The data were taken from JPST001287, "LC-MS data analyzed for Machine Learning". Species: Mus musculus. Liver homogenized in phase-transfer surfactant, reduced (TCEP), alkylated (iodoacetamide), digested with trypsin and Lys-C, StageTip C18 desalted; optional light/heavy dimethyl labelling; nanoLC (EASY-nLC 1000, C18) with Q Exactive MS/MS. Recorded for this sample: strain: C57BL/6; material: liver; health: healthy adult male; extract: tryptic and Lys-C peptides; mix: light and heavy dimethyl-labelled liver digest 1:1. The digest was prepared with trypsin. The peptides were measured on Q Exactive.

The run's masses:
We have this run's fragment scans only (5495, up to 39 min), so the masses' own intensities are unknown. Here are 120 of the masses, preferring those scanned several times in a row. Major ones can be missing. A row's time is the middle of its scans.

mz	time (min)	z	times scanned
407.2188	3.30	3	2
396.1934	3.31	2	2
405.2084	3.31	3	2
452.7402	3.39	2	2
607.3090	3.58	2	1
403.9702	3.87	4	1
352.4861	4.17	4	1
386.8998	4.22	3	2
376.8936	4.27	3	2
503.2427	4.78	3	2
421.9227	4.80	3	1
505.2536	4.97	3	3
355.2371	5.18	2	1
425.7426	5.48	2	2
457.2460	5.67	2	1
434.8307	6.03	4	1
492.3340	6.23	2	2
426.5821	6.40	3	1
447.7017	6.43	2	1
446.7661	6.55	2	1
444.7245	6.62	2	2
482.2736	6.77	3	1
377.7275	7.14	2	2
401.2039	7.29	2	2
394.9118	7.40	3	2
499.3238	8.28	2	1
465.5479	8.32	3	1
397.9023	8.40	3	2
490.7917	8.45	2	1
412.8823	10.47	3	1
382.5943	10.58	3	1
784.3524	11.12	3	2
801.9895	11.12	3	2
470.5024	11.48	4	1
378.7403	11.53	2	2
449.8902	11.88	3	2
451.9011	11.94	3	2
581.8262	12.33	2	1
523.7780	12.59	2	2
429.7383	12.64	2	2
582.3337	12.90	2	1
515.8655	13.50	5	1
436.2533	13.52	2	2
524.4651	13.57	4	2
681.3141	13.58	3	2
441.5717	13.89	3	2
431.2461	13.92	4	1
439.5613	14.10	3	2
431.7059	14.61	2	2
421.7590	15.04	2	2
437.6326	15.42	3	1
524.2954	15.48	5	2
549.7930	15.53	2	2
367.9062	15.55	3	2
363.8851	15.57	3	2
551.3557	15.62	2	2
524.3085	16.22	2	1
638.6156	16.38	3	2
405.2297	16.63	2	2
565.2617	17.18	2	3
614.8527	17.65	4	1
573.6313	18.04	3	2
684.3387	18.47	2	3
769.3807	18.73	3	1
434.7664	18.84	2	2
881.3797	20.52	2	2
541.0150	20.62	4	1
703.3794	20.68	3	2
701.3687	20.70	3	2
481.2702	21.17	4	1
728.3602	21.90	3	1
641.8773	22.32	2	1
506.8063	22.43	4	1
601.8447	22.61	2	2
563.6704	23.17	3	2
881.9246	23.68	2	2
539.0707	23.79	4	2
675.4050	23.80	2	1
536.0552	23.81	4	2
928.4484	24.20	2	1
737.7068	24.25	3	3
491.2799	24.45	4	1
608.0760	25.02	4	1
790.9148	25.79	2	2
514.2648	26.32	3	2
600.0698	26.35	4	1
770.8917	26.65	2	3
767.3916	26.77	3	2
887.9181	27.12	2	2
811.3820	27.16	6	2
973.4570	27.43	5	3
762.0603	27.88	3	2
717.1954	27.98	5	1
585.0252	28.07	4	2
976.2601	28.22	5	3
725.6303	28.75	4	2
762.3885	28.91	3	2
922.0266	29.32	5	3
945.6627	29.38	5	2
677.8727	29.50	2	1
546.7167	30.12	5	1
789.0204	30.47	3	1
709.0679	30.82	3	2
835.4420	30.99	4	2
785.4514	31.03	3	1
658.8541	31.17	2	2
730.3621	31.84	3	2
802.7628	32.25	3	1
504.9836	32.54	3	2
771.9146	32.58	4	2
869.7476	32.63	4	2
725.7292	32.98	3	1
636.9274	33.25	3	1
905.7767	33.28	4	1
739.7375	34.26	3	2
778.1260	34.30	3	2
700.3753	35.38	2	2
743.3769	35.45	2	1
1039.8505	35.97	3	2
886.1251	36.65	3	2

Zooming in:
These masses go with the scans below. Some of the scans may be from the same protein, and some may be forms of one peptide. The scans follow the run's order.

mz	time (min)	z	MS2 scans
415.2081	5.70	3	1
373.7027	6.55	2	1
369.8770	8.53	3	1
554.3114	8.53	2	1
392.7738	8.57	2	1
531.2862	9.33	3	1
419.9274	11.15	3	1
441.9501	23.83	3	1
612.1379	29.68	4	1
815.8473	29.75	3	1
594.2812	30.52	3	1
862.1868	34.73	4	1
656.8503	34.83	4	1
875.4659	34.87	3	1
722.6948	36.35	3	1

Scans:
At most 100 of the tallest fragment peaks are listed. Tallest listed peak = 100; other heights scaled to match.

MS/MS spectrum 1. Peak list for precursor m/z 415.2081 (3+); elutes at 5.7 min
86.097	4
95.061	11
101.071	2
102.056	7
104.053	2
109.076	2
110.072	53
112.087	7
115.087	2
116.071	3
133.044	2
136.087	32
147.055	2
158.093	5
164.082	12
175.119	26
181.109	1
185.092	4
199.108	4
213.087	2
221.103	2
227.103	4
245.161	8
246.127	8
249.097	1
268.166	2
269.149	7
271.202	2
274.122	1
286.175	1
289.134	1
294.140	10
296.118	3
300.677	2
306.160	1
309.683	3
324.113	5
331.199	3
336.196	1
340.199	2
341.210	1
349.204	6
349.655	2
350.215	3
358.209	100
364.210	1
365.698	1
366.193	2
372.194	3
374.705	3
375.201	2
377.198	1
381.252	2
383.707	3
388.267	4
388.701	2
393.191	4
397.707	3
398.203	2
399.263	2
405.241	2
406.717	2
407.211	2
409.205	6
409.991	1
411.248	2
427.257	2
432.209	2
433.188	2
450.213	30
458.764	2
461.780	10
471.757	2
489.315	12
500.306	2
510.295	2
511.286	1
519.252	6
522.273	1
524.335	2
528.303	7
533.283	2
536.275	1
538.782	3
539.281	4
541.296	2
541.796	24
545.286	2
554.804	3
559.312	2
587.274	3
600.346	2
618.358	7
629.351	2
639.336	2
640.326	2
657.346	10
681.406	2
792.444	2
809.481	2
Assignments: y(1) +R (175.12), y(2) +M (306.16), y(3) +S (393.19), y(4) +G (450.21), y(5) +H (587.27), y(5)++ (294.14), y(9)+++ (372.19), b(2) +EK[Dimethyl] (286.18), b(3) +I (399.26), b(4) +E (528.30), b(5) +E (657.35), b(6)++ +H (397.71), y(1)-NH3 (158.09), y(2)-NH3 (289.13), y(4)-NH3 (433.19), y(6)-H2O++ (349.66), b(2)-H2O (268.17), b(2)-NH3 (269.15), b(3)-H2O (381.25), b(4)-H2O (510.30), b(5)-H2O (639.34), b(5)-NH3 (640.33), b(6)-H2O++ (388.70), a(1) (102.06), a(4) (500.31), a(5) (629.35), precursor-H2O+++ (409.21), imm L/I (86.10), imm M (104.05), imm H (110.07), imm R-NH3 (112.09)
ID: EK[Dimethyl]IEEHGSMR [0.90]

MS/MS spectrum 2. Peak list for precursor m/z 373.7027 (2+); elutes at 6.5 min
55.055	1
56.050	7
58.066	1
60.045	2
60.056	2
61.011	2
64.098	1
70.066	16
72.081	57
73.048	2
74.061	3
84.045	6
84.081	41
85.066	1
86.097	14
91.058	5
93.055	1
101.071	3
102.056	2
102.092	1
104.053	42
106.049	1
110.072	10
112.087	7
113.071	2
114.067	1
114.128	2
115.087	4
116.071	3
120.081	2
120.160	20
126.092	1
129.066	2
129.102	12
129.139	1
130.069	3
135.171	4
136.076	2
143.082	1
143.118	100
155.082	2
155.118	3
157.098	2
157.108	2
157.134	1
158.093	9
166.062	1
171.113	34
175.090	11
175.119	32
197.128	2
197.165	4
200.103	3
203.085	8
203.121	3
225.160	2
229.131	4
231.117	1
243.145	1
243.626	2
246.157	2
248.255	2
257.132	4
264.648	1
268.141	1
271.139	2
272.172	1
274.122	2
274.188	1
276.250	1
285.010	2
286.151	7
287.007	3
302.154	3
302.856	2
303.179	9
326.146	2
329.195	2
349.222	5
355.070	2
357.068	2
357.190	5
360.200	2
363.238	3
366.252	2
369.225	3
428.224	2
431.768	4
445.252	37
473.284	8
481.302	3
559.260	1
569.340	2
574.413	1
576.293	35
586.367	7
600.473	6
Assignments: no ion series assigned
ID: no confident match

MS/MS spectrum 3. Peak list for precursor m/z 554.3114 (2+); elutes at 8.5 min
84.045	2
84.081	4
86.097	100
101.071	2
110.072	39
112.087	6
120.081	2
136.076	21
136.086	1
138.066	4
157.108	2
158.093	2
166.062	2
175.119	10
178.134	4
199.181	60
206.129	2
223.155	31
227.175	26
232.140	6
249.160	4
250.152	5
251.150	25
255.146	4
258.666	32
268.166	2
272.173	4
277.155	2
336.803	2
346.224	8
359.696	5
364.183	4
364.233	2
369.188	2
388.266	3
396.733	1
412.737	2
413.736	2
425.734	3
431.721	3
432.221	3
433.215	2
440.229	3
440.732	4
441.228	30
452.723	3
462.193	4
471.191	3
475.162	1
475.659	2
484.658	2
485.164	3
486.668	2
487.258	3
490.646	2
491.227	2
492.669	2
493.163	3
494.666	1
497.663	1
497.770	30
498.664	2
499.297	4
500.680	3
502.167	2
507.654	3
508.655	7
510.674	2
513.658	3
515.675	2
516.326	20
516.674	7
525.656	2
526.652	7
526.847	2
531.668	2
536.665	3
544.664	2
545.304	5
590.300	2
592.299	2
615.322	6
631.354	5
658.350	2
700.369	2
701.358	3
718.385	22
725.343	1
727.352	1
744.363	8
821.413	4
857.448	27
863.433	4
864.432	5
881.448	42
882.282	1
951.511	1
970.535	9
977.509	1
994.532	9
Assignments: y(1) +R (175.12), y(2) +G (232.14), y(3) +K[Dimethyl] (388.27), y(4) +Q (516.33), y(4)++ (258.67), y(5) +D (631.35), y(6) +S (718.39), y(6)++ (359.70), y(7) +Y (881.45), y(7)++ (441.23), y(8) +L (994.53), y(8)++ (497.77), b(2) +IL (227.18), b(5) +YSD (592.30), y(1)-H2O (157.11), y(1)-NH3 (158.09), y(4)-NH3 (499.30), y(4)-NH3++ (250.15), y(6)-H2O (700.37), y(6)-NH3 (701.36), y(7)-H2O (863.43), y(7)-H2O++ (432.22), y(8)-NH3 (977.51), a(2) (199.18), precursor-H2O++ (545.30), LY-CO internal (249.16), LY internal (277.16), imm Q-NH3 (84.05), imm L/I (86.10), imm Q (101.07), imm R-NH3 (112.09), imm Y (136.08)
ID: ILYSDQK[Dimethyl]GR [0.90]

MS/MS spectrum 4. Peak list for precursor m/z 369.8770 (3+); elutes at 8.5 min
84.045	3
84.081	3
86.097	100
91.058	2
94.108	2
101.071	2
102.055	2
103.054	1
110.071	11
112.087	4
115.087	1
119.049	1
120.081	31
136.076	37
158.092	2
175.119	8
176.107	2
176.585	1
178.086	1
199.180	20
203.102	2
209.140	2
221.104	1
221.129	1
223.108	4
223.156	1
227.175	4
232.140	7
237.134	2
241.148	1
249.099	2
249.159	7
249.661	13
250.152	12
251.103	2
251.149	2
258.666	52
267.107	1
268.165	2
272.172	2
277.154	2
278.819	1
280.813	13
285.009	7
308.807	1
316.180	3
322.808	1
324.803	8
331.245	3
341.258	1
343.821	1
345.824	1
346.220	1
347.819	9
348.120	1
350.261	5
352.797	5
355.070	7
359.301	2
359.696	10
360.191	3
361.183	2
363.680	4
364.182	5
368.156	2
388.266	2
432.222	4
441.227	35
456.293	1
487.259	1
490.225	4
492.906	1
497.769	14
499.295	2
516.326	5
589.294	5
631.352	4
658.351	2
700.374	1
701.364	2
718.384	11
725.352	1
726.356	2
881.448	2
Same neutral mass as scan 3, in a different charge state and at about the same time. The peaks in common include that scan's y(4), y(4)++, y(5), y(6), y(6)++, y(7), y(7)++ and y(8)++.
Assignments: y(1) +R (175.12), y(2) +G (232.14), y(3) +K[Dimethyl] (388.27), y(4) +Q (516.33), y(4)++ (258.67), y(5) +D (631.35), y(5)++ (316.18), y(6) +S (718.38), y(6)++ (359.70), y(7) +Y (881.45), y(7)++ (441.23), y(8)++ +L (497.77), b(2) +IL (227.18), y(1)-NH3 (158.09), y(4)-NH3 (499.30), y(4)-NH3++ (250.15), y(6)-H2O (700.37), y(6)-NH3 (701.36), y(7)-H2O++ (432.22), a(2) (199.18), YS-CO internal (223.11), LY-CO internal (249.16), YS internal (251.10), LY internal (277.15), imm Q-NH3 (84.05), imm L/I (86.10), imm Q (101.07), imm R-NH3 (112.09), imm Y (136.08)
ID: ILYSDQK[Dimethyl]GR [0.90]

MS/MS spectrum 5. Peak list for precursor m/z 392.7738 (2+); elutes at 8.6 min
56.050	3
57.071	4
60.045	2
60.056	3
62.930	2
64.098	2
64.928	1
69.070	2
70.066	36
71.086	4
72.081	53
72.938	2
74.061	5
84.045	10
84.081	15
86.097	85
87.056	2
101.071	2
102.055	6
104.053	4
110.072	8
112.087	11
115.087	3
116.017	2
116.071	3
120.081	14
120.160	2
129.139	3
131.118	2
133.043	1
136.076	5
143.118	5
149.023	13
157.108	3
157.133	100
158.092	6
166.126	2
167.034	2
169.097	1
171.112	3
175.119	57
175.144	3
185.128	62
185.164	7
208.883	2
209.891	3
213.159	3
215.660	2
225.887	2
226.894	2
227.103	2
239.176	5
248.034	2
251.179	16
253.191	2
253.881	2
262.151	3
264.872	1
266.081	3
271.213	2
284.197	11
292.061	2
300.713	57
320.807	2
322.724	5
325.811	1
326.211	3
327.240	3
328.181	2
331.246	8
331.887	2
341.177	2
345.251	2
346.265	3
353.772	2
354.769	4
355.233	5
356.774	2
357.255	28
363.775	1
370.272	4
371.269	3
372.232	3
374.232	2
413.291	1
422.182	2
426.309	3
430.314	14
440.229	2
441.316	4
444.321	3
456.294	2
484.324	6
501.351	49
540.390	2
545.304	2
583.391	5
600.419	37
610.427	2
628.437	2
Assignments: y(1) +R (175.12), y(2) +K[Dimethyl] (331.25), y(3) +V (430.31), y(4) +A (501.35), y(4)++ (251.18), y(5) +V (600.42), y(5)++ (300.71), y(6)++ +L (357.26), b(2) +AL (185.13), b(3) +V (284.20), b(4) +A (355.23), b(6) +VK[Dimethyl] (610.43), y(1)-H2O (157.11), y(1)-NH3 (158.09), y(3)-NH3 (413.29), y(4)-NH3 (484.32), y(5)-NH3 (583.39), a(2) (157.13), a(4) (327.24), VA-CO internal (143.12), VA internal (171.11), LV-CO internal (185.16), LV internal (213.16), VAVK[Dimethyl] internal (426.31), imm V (72.08), imm L/I (86.10), imm R-NH3 (112.09)
ID: ALVAVK[Dimethyl]R [0.90]

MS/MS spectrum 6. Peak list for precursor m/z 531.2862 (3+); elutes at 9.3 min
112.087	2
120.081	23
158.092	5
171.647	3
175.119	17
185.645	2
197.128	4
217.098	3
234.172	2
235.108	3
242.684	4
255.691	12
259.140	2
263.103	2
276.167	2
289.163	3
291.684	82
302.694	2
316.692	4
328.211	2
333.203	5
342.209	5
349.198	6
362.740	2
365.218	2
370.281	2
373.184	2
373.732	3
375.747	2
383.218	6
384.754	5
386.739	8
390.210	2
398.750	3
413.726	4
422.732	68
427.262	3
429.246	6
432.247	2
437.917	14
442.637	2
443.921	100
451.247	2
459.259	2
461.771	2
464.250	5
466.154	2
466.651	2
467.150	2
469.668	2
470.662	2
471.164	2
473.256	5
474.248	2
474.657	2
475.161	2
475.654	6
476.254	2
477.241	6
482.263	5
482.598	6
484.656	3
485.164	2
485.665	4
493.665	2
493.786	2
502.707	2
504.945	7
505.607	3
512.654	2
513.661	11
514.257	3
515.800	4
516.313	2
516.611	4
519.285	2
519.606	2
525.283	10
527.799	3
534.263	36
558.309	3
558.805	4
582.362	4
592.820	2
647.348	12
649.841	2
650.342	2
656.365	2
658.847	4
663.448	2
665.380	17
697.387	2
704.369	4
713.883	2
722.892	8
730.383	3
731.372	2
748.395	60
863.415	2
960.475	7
Assignments: y(1) +R (175.12), y(2) +T (276.17), y(3) +N (390.21), y(4) +S (477.24), y(5) +G (534.26), y(6) +L (647.35), y(7) +T (748.40), y(8) +D (863.42), y(9) +P (960.48), y(10)++ +K[Dimethyl] (558.81), y(12)++ +GK[Dimethyl] (665.38), y(12)+++ (443.92), y(13)++ +D (722.89), y(13)+++ (482.26), b(2) +FD (263.10), b(4) +GK[Dimethyl] (476.25), b(5)++ +K[Dimethyl] (316.69), b(6)++ +P (365.22), b(7)++ +D (422.73), b(8)++ +T (473.26), b(10)++ +LG (558.31), b(12)++ +SN (658.85), y(1)-NH3 (158.09), y(2)-NH3 (259.14), y(3)-NH3 (373.18), y(7)-H2O (730.38), y(7)-NH3 (731.37), y(13)-H2O++ (713.88), b(7)-H2O++ (413.73), b(8)-H2O++ (464.25), b(11)-H2O++ (592.82), b(12)-H2O++ (649.84), a(2) (235.11), precursor-H2O+++ (525.28), GK[Dimethyl]K[Dimethyl] internal (370.28), imm R-NH3 (112.09), imm F (120.08), y(13)+++ iso1 (482.60), b(12)-H2O++ iso1 (650.34)
ID: FDGK[Dimethyl]K[Dimethyl]PDTLGSNTR [0.90]

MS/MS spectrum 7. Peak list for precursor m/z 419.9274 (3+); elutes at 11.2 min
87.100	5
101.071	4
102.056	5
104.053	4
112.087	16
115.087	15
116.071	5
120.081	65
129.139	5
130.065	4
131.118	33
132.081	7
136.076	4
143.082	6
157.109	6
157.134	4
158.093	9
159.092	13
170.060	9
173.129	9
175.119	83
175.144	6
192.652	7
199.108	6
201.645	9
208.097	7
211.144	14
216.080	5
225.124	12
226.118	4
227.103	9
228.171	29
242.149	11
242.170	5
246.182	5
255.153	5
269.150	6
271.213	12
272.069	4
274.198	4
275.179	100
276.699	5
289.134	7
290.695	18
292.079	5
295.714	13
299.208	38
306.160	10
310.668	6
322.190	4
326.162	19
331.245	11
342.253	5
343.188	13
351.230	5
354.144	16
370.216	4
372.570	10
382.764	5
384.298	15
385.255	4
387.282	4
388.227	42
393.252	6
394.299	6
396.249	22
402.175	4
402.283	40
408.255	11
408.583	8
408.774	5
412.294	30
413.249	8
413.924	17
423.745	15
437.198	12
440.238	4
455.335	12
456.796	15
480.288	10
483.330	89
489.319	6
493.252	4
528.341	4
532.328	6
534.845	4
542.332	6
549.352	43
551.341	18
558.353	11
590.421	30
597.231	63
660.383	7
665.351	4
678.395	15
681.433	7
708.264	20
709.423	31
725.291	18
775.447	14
Assignments: y(1) +R (175.12), y(2) +K[Dimethyl] (331.25), y(3) +A (402.28), y(3)++ (201.65), y(4) +F (549.35), y(4)++ (275.18), y(5) +E (678.40), y(6) +P (775.45), y(6)++ (388.23), y(7)++ +A (423.75), y(8)++ +L (480.29), y(9)++ +K[Dimethyl] (558.35), y(9)+++ (372.57), y(10)+++ +A (396.25), b(2) +AA (143.08), b(3) +K[Dimethyl] (299.21), b(4) +L (412.29), b(5) +A (483.33), b(5)++ (242.17), b(6)++ +P (290.70), b(7) +E (709.42), b(10)++ +FAK[Dimethyl] (542.33), y(1)-H2O (157.11), y(1)-NH3 (158.09), y(3)-NH3 (385.26), y(4)-NH3 (532.33), y(5)-H2O (660.38), a(2) (115.09), a(3) (271.21), a(4) (384.30), a(5) (455.34), a(7) (681.43), precursor-H2O+++ (413.92), PE-CO internal (199.11), PE internal (227.10), AK[Dimethyl] internal (228.17), imm E (102.06), imm R-NH3 (112.09), imm F (120.08)
ID: AAK[Dimethyl]LAPEFAK[Dimethyl]R [0.90]

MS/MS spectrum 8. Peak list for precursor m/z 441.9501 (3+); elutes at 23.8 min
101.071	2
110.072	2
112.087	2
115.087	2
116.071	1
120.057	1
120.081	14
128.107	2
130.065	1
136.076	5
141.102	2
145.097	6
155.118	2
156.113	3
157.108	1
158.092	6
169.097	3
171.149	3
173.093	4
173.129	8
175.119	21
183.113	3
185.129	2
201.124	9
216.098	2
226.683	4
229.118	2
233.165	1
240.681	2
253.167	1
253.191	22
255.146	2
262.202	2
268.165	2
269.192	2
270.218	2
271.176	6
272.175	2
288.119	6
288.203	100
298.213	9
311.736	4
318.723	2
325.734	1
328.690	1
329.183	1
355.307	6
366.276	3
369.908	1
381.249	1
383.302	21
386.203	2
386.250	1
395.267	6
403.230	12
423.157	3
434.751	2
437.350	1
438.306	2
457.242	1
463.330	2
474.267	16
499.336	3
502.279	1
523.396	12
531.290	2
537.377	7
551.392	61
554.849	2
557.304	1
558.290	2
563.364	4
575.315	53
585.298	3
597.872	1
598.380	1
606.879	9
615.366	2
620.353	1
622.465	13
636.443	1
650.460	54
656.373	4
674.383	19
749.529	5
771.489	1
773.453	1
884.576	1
Assignments: y(1) +R (175.12), y(2) +L (288.20), y(3) +D (403.23), y(4) +A (474.27), y(5) +T (575.32), y(6) +V (674.38), y(7) +V (773.45), b(2) +LK[Dimethyl] (270.22), b(3) +L (383.30), b(4)++ +P (240.68), b(5) +A (551.39), b(6) +V (650.46), b(6)++ (325.73), b(7) +V (749.53), y(1)-H2O (157.11), y(1)-NH3 (158.09), y(2)-NH3 (271.18), y(3)-NH3 (386.20), y(4)-NH3 (457.24), y(5)-H2O (557.30), y(5)-NH3 (558.29), y(6)-H2O (656.37), y(6)-H2O++ (328.69), y(6)-NH3++ (329.18), b(2)-NH3 (253.19), b(3)-NH3 (366.28), b(4)-NH3 (463.33), a(3) (355.31), a(5) (523.40), a(6) (622.47), PA-CO internal (141.10), TA-CO internal (145.10), PA internal (169.10), TA internal (173.09), VT-CO internal (173.13), VT-H2O internal (183.11), VT internal (201.12), DL internal (229.12), PAV internal (268.17), TAD internal (288.12), LPAV internal (381.25), K[Dimethyl]LPA internal (438.31), imm R-NH3 (112.09)
ID: LK[Dimethyl]LPAVVTADLR [0.90]

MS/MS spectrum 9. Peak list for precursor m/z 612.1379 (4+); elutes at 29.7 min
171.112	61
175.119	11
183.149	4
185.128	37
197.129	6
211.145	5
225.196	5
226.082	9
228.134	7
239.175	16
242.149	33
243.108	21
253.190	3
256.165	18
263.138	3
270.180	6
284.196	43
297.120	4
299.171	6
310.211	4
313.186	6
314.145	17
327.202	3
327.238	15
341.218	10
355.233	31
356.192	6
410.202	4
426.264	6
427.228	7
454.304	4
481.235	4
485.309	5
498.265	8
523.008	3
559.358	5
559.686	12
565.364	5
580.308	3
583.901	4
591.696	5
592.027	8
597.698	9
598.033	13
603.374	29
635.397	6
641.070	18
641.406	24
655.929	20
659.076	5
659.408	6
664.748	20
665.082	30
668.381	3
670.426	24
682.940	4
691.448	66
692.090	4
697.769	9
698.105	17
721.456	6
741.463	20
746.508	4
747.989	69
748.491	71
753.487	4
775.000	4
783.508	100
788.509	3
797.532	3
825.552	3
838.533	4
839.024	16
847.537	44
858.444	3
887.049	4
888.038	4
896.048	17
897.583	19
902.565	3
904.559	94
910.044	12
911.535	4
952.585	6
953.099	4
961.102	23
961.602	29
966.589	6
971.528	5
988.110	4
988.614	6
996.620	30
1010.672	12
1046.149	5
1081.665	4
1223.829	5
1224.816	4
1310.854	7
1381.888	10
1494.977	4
Assignments: y(1) +R (175.12), y(6) (670.43), y(7) +A (741.46), y(8) +K[Dimethyl] (897.58), y(9) +I (1010.67), y(10)++ +K[Dimethyl] (583.90), y(11) +G (1223.83), y(12) +S (1310.85), y(12)++ (655.93), y(13) +A (1381.89), y(13)++ (691.45), y(14) +I (1494.98), y(14)++ (747.99), y(15)++ +A (783.51), y(16)++ +Q (847.54), y(16)+++ (565.36), y(17)++ +N (904.56), y(17)+++ (603.37), y(18)++ +I (961.10), y(18)+++ (641.07), y(19)++ +A (996.62), y(19)+++ (664.75), y(20)++ +V (1046.15), y(20)+++ (697.77), y(21)++ +A (1081.67), y(21)+++ (721.46), b(2) +VA (171.11), b(3) +I (284.20), b(4) +A (355.23), b(5) +V (454.30), y(6)-NH3++ (327.20), y(13)-NH3++ (682.94), y(15)-NH3++ (775.00), y(16)-H2O++ (838.53), y(16)-NH3++ (839.02), y(17)-NH3++ (896.05), y(18)-NH3++ (952.59), y(19)-NH3++ (988.11), a(4) (327.24), AI internal (185.13), PV internal (197.13), IN internal (228.13), AVA internal (242.15), NQ internal (243.11), AIA internal (256.17), AIN internal (299.17), QAI internal (313.19), NQA internal (314.15), INQ internal (356.19), AINQ internal (427.23), y(18)+++ iso1 (641.41), y(19)+++ iso1 (665.08), y(20)+++ iso1 (698.11), y(14)++ iso1 (748.49), y(18)++ iso1 (961.60), y(19)-NH3++ iso1 (988.61)
ID: VAIAVAINQAIASGK[Dimethyl]IK[Dimethyl]APVVLSR [0.90]

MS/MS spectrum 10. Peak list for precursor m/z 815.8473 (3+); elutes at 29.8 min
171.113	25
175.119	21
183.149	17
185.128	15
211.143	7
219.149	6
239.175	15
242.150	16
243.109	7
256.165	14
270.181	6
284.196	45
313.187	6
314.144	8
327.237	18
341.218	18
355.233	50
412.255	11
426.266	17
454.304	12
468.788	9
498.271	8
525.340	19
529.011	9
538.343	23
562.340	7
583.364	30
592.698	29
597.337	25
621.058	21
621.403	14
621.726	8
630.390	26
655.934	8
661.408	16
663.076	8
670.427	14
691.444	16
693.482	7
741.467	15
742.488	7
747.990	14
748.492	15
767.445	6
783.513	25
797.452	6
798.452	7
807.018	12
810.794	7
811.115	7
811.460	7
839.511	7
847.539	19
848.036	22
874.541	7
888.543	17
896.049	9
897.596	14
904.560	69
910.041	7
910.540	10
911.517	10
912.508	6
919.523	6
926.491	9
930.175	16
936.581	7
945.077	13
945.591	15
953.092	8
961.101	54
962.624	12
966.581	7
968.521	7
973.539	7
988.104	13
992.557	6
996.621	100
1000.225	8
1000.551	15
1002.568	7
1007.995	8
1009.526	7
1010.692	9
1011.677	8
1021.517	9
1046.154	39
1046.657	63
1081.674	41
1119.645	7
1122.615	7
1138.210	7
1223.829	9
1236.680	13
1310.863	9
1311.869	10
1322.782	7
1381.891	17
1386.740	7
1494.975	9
Same neutral mass as scan 9, at another charge and at about the same time. Recurring here: scan 9's y(14)++, y(15)++, y(16)++, y(17)++, y(18)++, y(19)++, y(20)++ and y(21)++.
Assignments: y(1) +R (175.12), y(6) (670.43), y(7) +A (741.47), y(8) +K[Dimethyl] (897.60), y(11) +GK[Dimethyl]I (1223.83), y(12) +S (1310.86), y(12)++ (655.93), y(13) +A (1381.89), y(13)++ (691.44), y(14) +I (1494.98), y(14)++ (747.99), y(15)++ +A (783.51), y(16)++ +Q (847.54), y(17)++ +N (904.56), y(18)++ +I (961.10), y(19)++ +A (996.62), y(20)++ +V (1046.15), y(21)++ +A (1081.67), y(22)++ +I (1138.21), b(2) +VA (171.11), b(3) +I (284.20), b(4) +A (355.23), b(5) +V (454.30), b(6) +A (525.34), y(17)-NH3++ (896.05), y(19)-NH3++ (988.10), a(4) (327.24), AI internal (185.13), AVA internal (242.15), NQ internal (243.11), AIA internal (256.17), QAI internal (313.19), NQA internal (314.14), y(14)++ iso1 (748.49), y(16)++ iso1 (848.04), y(20)++ iso1 (1046.66), y(12) iso1 (1311.87)
ID: VAIAVAINQAIASGK[Dimethyl]IK[Dimethyl]APVVLSR [0.85] / none of these [0.15]

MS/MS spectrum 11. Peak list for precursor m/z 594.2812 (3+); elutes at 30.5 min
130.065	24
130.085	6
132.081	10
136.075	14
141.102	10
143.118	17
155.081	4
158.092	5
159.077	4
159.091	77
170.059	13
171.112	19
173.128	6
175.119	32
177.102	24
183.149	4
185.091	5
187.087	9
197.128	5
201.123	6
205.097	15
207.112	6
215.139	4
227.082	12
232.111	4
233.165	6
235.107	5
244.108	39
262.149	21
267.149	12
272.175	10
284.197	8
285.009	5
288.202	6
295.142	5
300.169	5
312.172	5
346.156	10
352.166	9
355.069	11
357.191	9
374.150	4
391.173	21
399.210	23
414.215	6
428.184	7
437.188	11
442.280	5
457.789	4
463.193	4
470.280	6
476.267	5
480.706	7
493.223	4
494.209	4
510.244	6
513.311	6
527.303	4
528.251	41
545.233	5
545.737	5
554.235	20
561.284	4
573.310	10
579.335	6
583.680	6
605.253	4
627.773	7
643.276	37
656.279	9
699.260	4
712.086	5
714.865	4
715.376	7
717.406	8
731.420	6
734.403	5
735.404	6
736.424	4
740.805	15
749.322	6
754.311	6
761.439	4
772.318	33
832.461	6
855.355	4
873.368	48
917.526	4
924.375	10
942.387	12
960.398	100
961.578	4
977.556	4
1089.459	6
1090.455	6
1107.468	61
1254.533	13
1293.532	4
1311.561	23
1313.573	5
Assignments: y(1) +R (175.12), y(2) +S (262.15), y(3) +H (399.21), y(4) +E (528.25), y(5) +D (643.28), y(6) +E (772.32), y(7) +T (873.37), y(7)++ (437.19), y(8) +S (960.40), y(8)++ (480.71), y(9) +F (1107.47), y(9)++ (554.24), y(10) +F (1254.53), y(10)++ (627.77), y(11) +G (1311.56), y(11)++ (656.28), y(12)++ +W (749.32), b(2) +LG (171.11), b(3) +I (284.20), b(4) +W (470.28), b(5) +G (527.30), y(1)-NH3 (158.09), y(4)-H2O (510.24), y(6)-H2O (754.31), y(7)-H2O (855.36), y(7)-H2O++ (428.18), y(8)-H2O (942.39), y(9)-H2O (1089.46), y(9)-NH3 (1090.46), y(9)-H2O++ (545.23), y(11)-H2O (1293.53), y(12)-NH3++ (740.81), a(2) (143.12), a(4) (442.28), GF-CO internal (177.10), GF internal (205.10), FS-CO internal (207.11), FS internal (235.11), WG internal (244.11), FF-CO internal (267.15), IW-CO internal (272.18), FF internal (295.14), IW internal (300.17), GFF internal (352.17), GIW internal (357.19), WGF internal (391.17), GIWG internal (414.22), imm W (159.09), y(9)-H2O++ iso1 (545.74)
ID: LGIWGFFSTEDEHSR [0.99]

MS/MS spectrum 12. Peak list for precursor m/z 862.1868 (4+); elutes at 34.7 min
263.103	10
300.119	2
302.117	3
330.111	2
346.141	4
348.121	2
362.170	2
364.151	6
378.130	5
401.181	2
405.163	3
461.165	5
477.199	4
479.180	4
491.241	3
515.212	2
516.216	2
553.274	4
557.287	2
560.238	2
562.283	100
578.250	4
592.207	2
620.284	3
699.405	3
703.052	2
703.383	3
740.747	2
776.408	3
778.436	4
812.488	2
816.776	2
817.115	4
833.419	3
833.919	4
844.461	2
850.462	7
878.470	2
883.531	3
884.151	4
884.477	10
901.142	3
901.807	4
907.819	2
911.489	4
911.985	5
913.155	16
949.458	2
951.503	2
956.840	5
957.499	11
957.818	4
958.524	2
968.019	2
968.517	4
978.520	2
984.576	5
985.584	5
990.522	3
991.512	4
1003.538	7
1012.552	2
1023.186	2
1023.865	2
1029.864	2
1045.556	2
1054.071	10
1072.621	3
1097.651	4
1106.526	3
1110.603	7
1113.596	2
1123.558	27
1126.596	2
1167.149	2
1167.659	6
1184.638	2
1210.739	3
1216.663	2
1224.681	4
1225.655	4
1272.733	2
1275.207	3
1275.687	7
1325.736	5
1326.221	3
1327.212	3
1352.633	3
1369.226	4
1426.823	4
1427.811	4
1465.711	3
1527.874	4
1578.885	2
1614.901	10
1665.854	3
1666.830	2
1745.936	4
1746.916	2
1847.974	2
Assignments: y(4) (491.24), y(5) +E (620.28), y(6) +K[Dimethyl] (776.41), y(9) +PSY (1123.56), y(9)++ (562.28), y(11) +ND (1352.63), y(12) +I (1465.71), y(14) +TV (1665.85), y(14)++ (833.42), y(15)++ +K[Dimethyl] (911.49), y(16)++ +L (968.02), y(17)++ +A (1003.54), y(18)++ +T (1054.07), y(18)+++ (703.05), y(19)++ +L (1110.60), y(19)+++ (740.75), y(20)++ +L (1167.15), y(20)+++ (778.44), y(21)++ +D (1224.68), y(21)+++ (816.78), y(22)++ +T (1275.21), y(22)+++ (850.46), y(23)+++ +T (884.15), y(24)++ +S (1369.23), y(24)+++ (913.16), y(25)+++ +M (956.84), y(26)+++ +T (990.52), b(3) +VDF (362.17), b(4) +D (477.20), b(5) +T (578.25), b(27)+++ (1023.87), y(9)-NH3 (1106.53), y(9)-H2O++ (553.27), y(18)-NH3++ (1045.56), b(5)-H2O (560.24), DF internal (263.10), DPS internal (300.12), DTM-H2O internal (330.11), FDT-H2O internal (346.14), DTM internal (348.12), FDT internal (364.15), DFD internal (378.13), STTD internal (405.16), DFDT internal (479.18), y(18)+++ iso1 (703.38), y(21)+++ iso1 (817.12), y(14)++ iso1 (833.92), y(15)++ iso1 (911.99), y(16)++ iso1 (968.52), y(20)++ iso1 (1167.66)
ID: VDFDTMSTTDLLTALK[Dimethyl]TVINDPSYK[Dimethyl]ENAMR [0.90]

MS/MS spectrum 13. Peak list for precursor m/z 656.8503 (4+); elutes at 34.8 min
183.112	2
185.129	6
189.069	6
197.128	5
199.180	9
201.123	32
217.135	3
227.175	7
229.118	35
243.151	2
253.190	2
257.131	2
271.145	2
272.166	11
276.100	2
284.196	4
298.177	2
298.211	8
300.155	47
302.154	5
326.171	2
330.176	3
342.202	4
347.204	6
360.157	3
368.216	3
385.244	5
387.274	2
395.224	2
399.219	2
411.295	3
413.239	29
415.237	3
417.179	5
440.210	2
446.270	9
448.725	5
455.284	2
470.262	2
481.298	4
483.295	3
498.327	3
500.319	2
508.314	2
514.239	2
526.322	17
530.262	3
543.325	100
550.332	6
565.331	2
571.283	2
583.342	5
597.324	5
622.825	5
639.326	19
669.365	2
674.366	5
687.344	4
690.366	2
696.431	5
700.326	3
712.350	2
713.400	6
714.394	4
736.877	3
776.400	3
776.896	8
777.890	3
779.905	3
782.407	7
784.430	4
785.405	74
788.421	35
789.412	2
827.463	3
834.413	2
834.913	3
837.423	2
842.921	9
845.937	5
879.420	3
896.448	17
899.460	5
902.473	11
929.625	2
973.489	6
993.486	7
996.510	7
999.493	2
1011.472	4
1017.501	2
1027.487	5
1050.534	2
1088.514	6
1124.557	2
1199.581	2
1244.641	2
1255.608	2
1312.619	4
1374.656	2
Assignments: y(3) +TAR (347.20), y(4) +V (446.27), y(5) +P (543.33), y(5)++ (272.17), y(6) +M (674.37), y(9) +ANN (973.49), y(10) +D (1088.51), y(11) +K[Dimethyl] (1244.64), y(11)++ (622.83), y(12)++ +E (687.34), y(13)++ +V (736.88), y(14)++ +P (785.41), y(15)++ +D (842.92), y(16)++ +L (899.46), y(18)++ +GM (993.49), b(2) +DL (229.12), b(3) +A (300.16), b(4) +I (413.24), b(5) +L (526.32), b(7) +LG (696.43), b(8) +M (827.46), y(3)-NH3 (330.18), y(14)-H2O++ (776.40), y(14)-NH3++ (776.90), y(15)-NH3++ (834.41), b(4)-H2O (395.22), b(5)-H2O (508.31), a(2) (201.12), a(4) (385.24), a(5) (498.33), LA internal (185.13), GM internal (189.07), PV internal (197.13), IL-CO internal (199.18), IL internal (227.18), LLG internal (284.20), PVT internal (298.18), LAI internal (298.21), LGM internal (302.15), LDP internal (326.17), MLD internal (360.16), LAIL internal (411.30), LLGM internal (415.24), GMLD internal (417.18), PVEK[Dimethyl]D internal (597.32), y(15)-NH3++ iso1 (834.91)
ID: DLAILLGMLDPVEK[Dimethyl]DANNMPVTAR [0.90]

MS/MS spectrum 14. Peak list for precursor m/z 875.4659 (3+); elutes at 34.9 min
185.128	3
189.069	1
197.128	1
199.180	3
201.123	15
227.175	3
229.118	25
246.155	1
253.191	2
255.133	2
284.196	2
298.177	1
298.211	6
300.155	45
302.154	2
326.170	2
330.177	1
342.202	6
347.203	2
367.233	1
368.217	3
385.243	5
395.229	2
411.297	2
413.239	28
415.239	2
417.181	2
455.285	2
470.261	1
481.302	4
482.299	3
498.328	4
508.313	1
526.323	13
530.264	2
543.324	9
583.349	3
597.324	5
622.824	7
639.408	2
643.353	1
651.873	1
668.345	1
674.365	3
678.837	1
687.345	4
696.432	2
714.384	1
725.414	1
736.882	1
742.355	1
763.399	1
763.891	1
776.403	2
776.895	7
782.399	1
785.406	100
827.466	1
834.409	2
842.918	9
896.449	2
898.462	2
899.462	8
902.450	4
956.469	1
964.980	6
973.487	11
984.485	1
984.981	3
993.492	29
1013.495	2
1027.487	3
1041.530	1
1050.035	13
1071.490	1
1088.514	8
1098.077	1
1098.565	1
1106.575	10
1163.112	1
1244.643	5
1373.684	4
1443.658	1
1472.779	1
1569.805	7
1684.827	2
The same neutral mass as scan 13, at another charge and at about the same time. The peaks in common include that scan's y(11), y(11)++, y(12)++, y(13)++, y(14)++, y(15)++, y(16)++ and y(18)++.
Assignments: y(2) +AR (246.16), y(3) +T (347.20), y(5) +PV (543.32), y(6) +M (674.37), y(8) +NN (902.45), y(9) +A (973.49), y(10) +D (1088.51), y(11) +K[Dimethyl] (1244.64), y(11)++ (622.82), y(12) +E (1373.68), y(12)++ (687.35), y(13)++ +V (736.88), y(14) +P (1569.81), y(14)++ (785.41), y(15) +D (1684.83), y(15)++ (842.92), y(16)++ +L (899.46), y(17)++ +M (964.98), y(18)++ +G (993.49), y(19)++ +L (1050.04), y(20)++ +L (1106.58), y(21)++ +I (1163.11), b(2) +DL (229.12), b(3) +A (300.16), b(4) +I (413.24), b(5) +L (526.32), b(6) +L (639.41), b(7) +G (696.43), b(8) +M (827.47), b(19)++ (1041.53), y(3)-NH3 (330.18), y(9)-NH3 (956.47), y(10)-NH3 (1071.49), y(12)-NH3++ (678.84), y(14)-H2O++ (776.40), y(14)-NH3++ (776.90), y(15)-NH3++ (834.41), y(18)-H2O++ (984.49), y(18)-NH3++ (984.98), b(4)-H2O (395.23), b(5)-H2O (508.31), a(2) (201.12), a(4) (385.24), a(5) (498.33), LA internal (185.13), GM internal (189.07), PV internal (197.13), IL-CO internal (199.18), IL internal (227.18), LLG internal (284.20), PVT internal (298.18), LAI internal (298.21), LGM internal (302.15), LDP internal (326.17), LAIL internal (411.30), LLGM internal (415.24), GMLD internal (417.18), PVEK[Dimethyl] internal (482.30), PVEK[Dimethyl]D internal (597.32)
ID: DLAILLGMLDPVEK[Dimethyl]DANNMPVTAR [0.90]

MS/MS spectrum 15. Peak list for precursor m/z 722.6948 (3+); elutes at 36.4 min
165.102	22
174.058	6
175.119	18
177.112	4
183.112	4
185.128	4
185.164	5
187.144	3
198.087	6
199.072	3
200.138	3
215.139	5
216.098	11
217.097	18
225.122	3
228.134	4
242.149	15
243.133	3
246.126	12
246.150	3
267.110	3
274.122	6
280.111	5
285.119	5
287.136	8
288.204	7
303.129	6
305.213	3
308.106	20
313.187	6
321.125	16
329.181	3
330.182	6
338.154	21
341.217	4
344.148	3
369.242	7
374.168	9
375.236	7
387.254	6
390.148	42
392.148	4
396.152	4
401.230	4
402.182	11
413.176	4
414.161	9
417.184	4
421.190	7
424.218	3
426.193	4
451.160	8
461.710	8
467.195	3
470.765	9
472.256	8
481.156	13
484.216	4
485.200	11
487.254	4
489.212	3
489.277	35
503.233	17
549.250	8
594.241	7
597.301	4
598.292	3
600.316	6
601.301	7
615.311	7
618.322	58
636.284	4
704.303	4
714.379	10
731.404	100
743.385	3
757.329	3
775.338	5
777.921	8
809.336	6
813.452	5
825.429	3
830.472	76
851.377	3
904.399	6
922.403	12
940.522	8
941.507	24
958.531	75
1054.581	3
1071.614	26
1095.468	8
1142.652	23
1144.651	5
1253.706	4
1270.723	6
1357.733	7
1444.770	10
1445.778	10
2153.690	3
Assignments: y(1) +R (175.12), y(2) +L (288.20), y(3) +S (375.24), y(4) +N (489.28), y(5) +E (618.32), y(6) +L (731.40), y(7) +V (830.47), y(8) +Q (958.53), y(9) +L (1071.61), y(10) +A (1142.65), y(11) +Q (1270.72), y(12) +S (1357.73), y(13) +S (1444.77), b(1) +[Acetyl]-M (174.06), b(2) +F (321.13), b(3) +C[Carbamidomethyl] (481.16), b(4) +L (594.24), b(6) +QS (809.34), b(9) +SQA (1095.47), y(4)-NH3 (472.26), y(5)-H2O (600.32), y(6)-NH3 (714.38), y(7)-NH3 (813.45), y(8)-H2O (940.52), y(8)-NH3 (941.51), y(8)-H2O++ (470.77), y(9)-NH3 (1054.58), y(14)-H2O++ (777.92), AL internal (185.13), QS-H2O internal (198.09), QV-CO internal (200.14), LE-CO internal (215.14), QS internal (216.10), LE-H2O internal (225.12), QV internal (228.13), LQ internal (242.15), LE internal (243.13), C[Carbamidomethyl]L-CO internal (246.13), C[Carbamidomethyl]L internal (274.12), FC[Carbamidomethyl]-CO internal (280.11), QSS-H2O internal (285.12), SQA internal (287.14), QSS internal (303.13), FC[Carbamidomethyl] internal (308.11), QAL internal (313.19), LQS internal (329.18), LQV internal (341.22), SSQA internal (374.17), C[Carbamidomethyl]LQ internal (402.18), FC[Carbamidomethyl]L internal (421.19), C[Carbamidomethyl]LQS internal (489.21), FC[Carbamidomethyl]LQ internal (549.25), y(13) iso1 (1445.78)
ID: [Acetyl]-MFC[Carbamidomethyl]LQSSQALQVLENSLR [0.99]

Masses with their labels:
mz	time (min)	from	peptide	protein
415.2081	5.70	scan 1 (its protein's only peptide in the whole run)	EK[Dimethyl]IEEHGSMR	Mup20 (or a close relative) (rests on one peptide)
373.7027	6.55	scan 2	not assigned	-
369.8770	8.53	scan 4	ILYSDQK[Dimethyl]GR	Uroc1
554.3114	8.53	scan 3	ILYSDQK[Dimethyl]GR	Uroc1
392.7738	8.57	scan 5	ALVAVK[Dimethyl]R	Etfb
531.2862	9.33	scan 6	FDGK[Dimethyl]K[Dimethyl]PDTLGSNTR	Ugt2b1
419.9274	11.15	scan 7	AAK[Dimethyl]LAPEFAK[Dimethyl]R	Prdx6
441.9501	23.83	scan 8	LK[Dimethyl]LPAVVTADLR	Etfb
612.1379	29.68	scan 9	VAIAVAINQAIASGK[Dimethyl]IK[Dimethyl]APVVLSR	Uroc1
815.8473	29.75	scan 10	VAIAVAINQAIASGK[Dimethyl]IK[Dimethyl]APVVLSR	Uroc1
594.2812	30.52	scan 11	LGIWGFFSTEDEHSR	Ces1
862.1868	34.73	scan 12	VDFDTMSTTDLLTALK[Dimethyl]TVINDPSYK[Dimethyl]ENAMR	Ugt2b1
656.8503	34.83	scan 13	DLAILLGMLDPVEK[Dimethyl]DANNMPVTAR	a variant or close relative of Prdx6
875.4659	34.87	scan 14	DLAILLGMLDPVEK[Dimethyl]DANNMPVTAR	a variant or close relative of Prdx6
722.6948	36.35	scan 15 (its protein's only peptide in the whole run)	[Acetyl]-MFC[Carbamidomethyl]LQSSQALQVLENSLR	Keg1 (rests on one peptide)

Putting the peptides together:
- Scans 3, 4, 9 and 10: 2 peptides of Urocanate hydratase (Uroc1, Q8VC12). These scans cover residues 511-543 of its 676 residues.
- Scans 5 and 8: 2 peptides of Electron transfer flavoprotein subunit beta (Etfb, Q9DCW4). These scans cover residues 6-12 and 175-186 of its 255 residues.
- Scans 6 and 12: 2 peptides of UDP-glucuronosyltransferase (Ugt2b1, Q8R084). These scans cover residues 340-353 and 416-445 of its 529 residues.
- Scans 7, 13 and 14: 2 peptides of Peroxiredoxin-6 (Prdx6, O08709) or of its close relatives.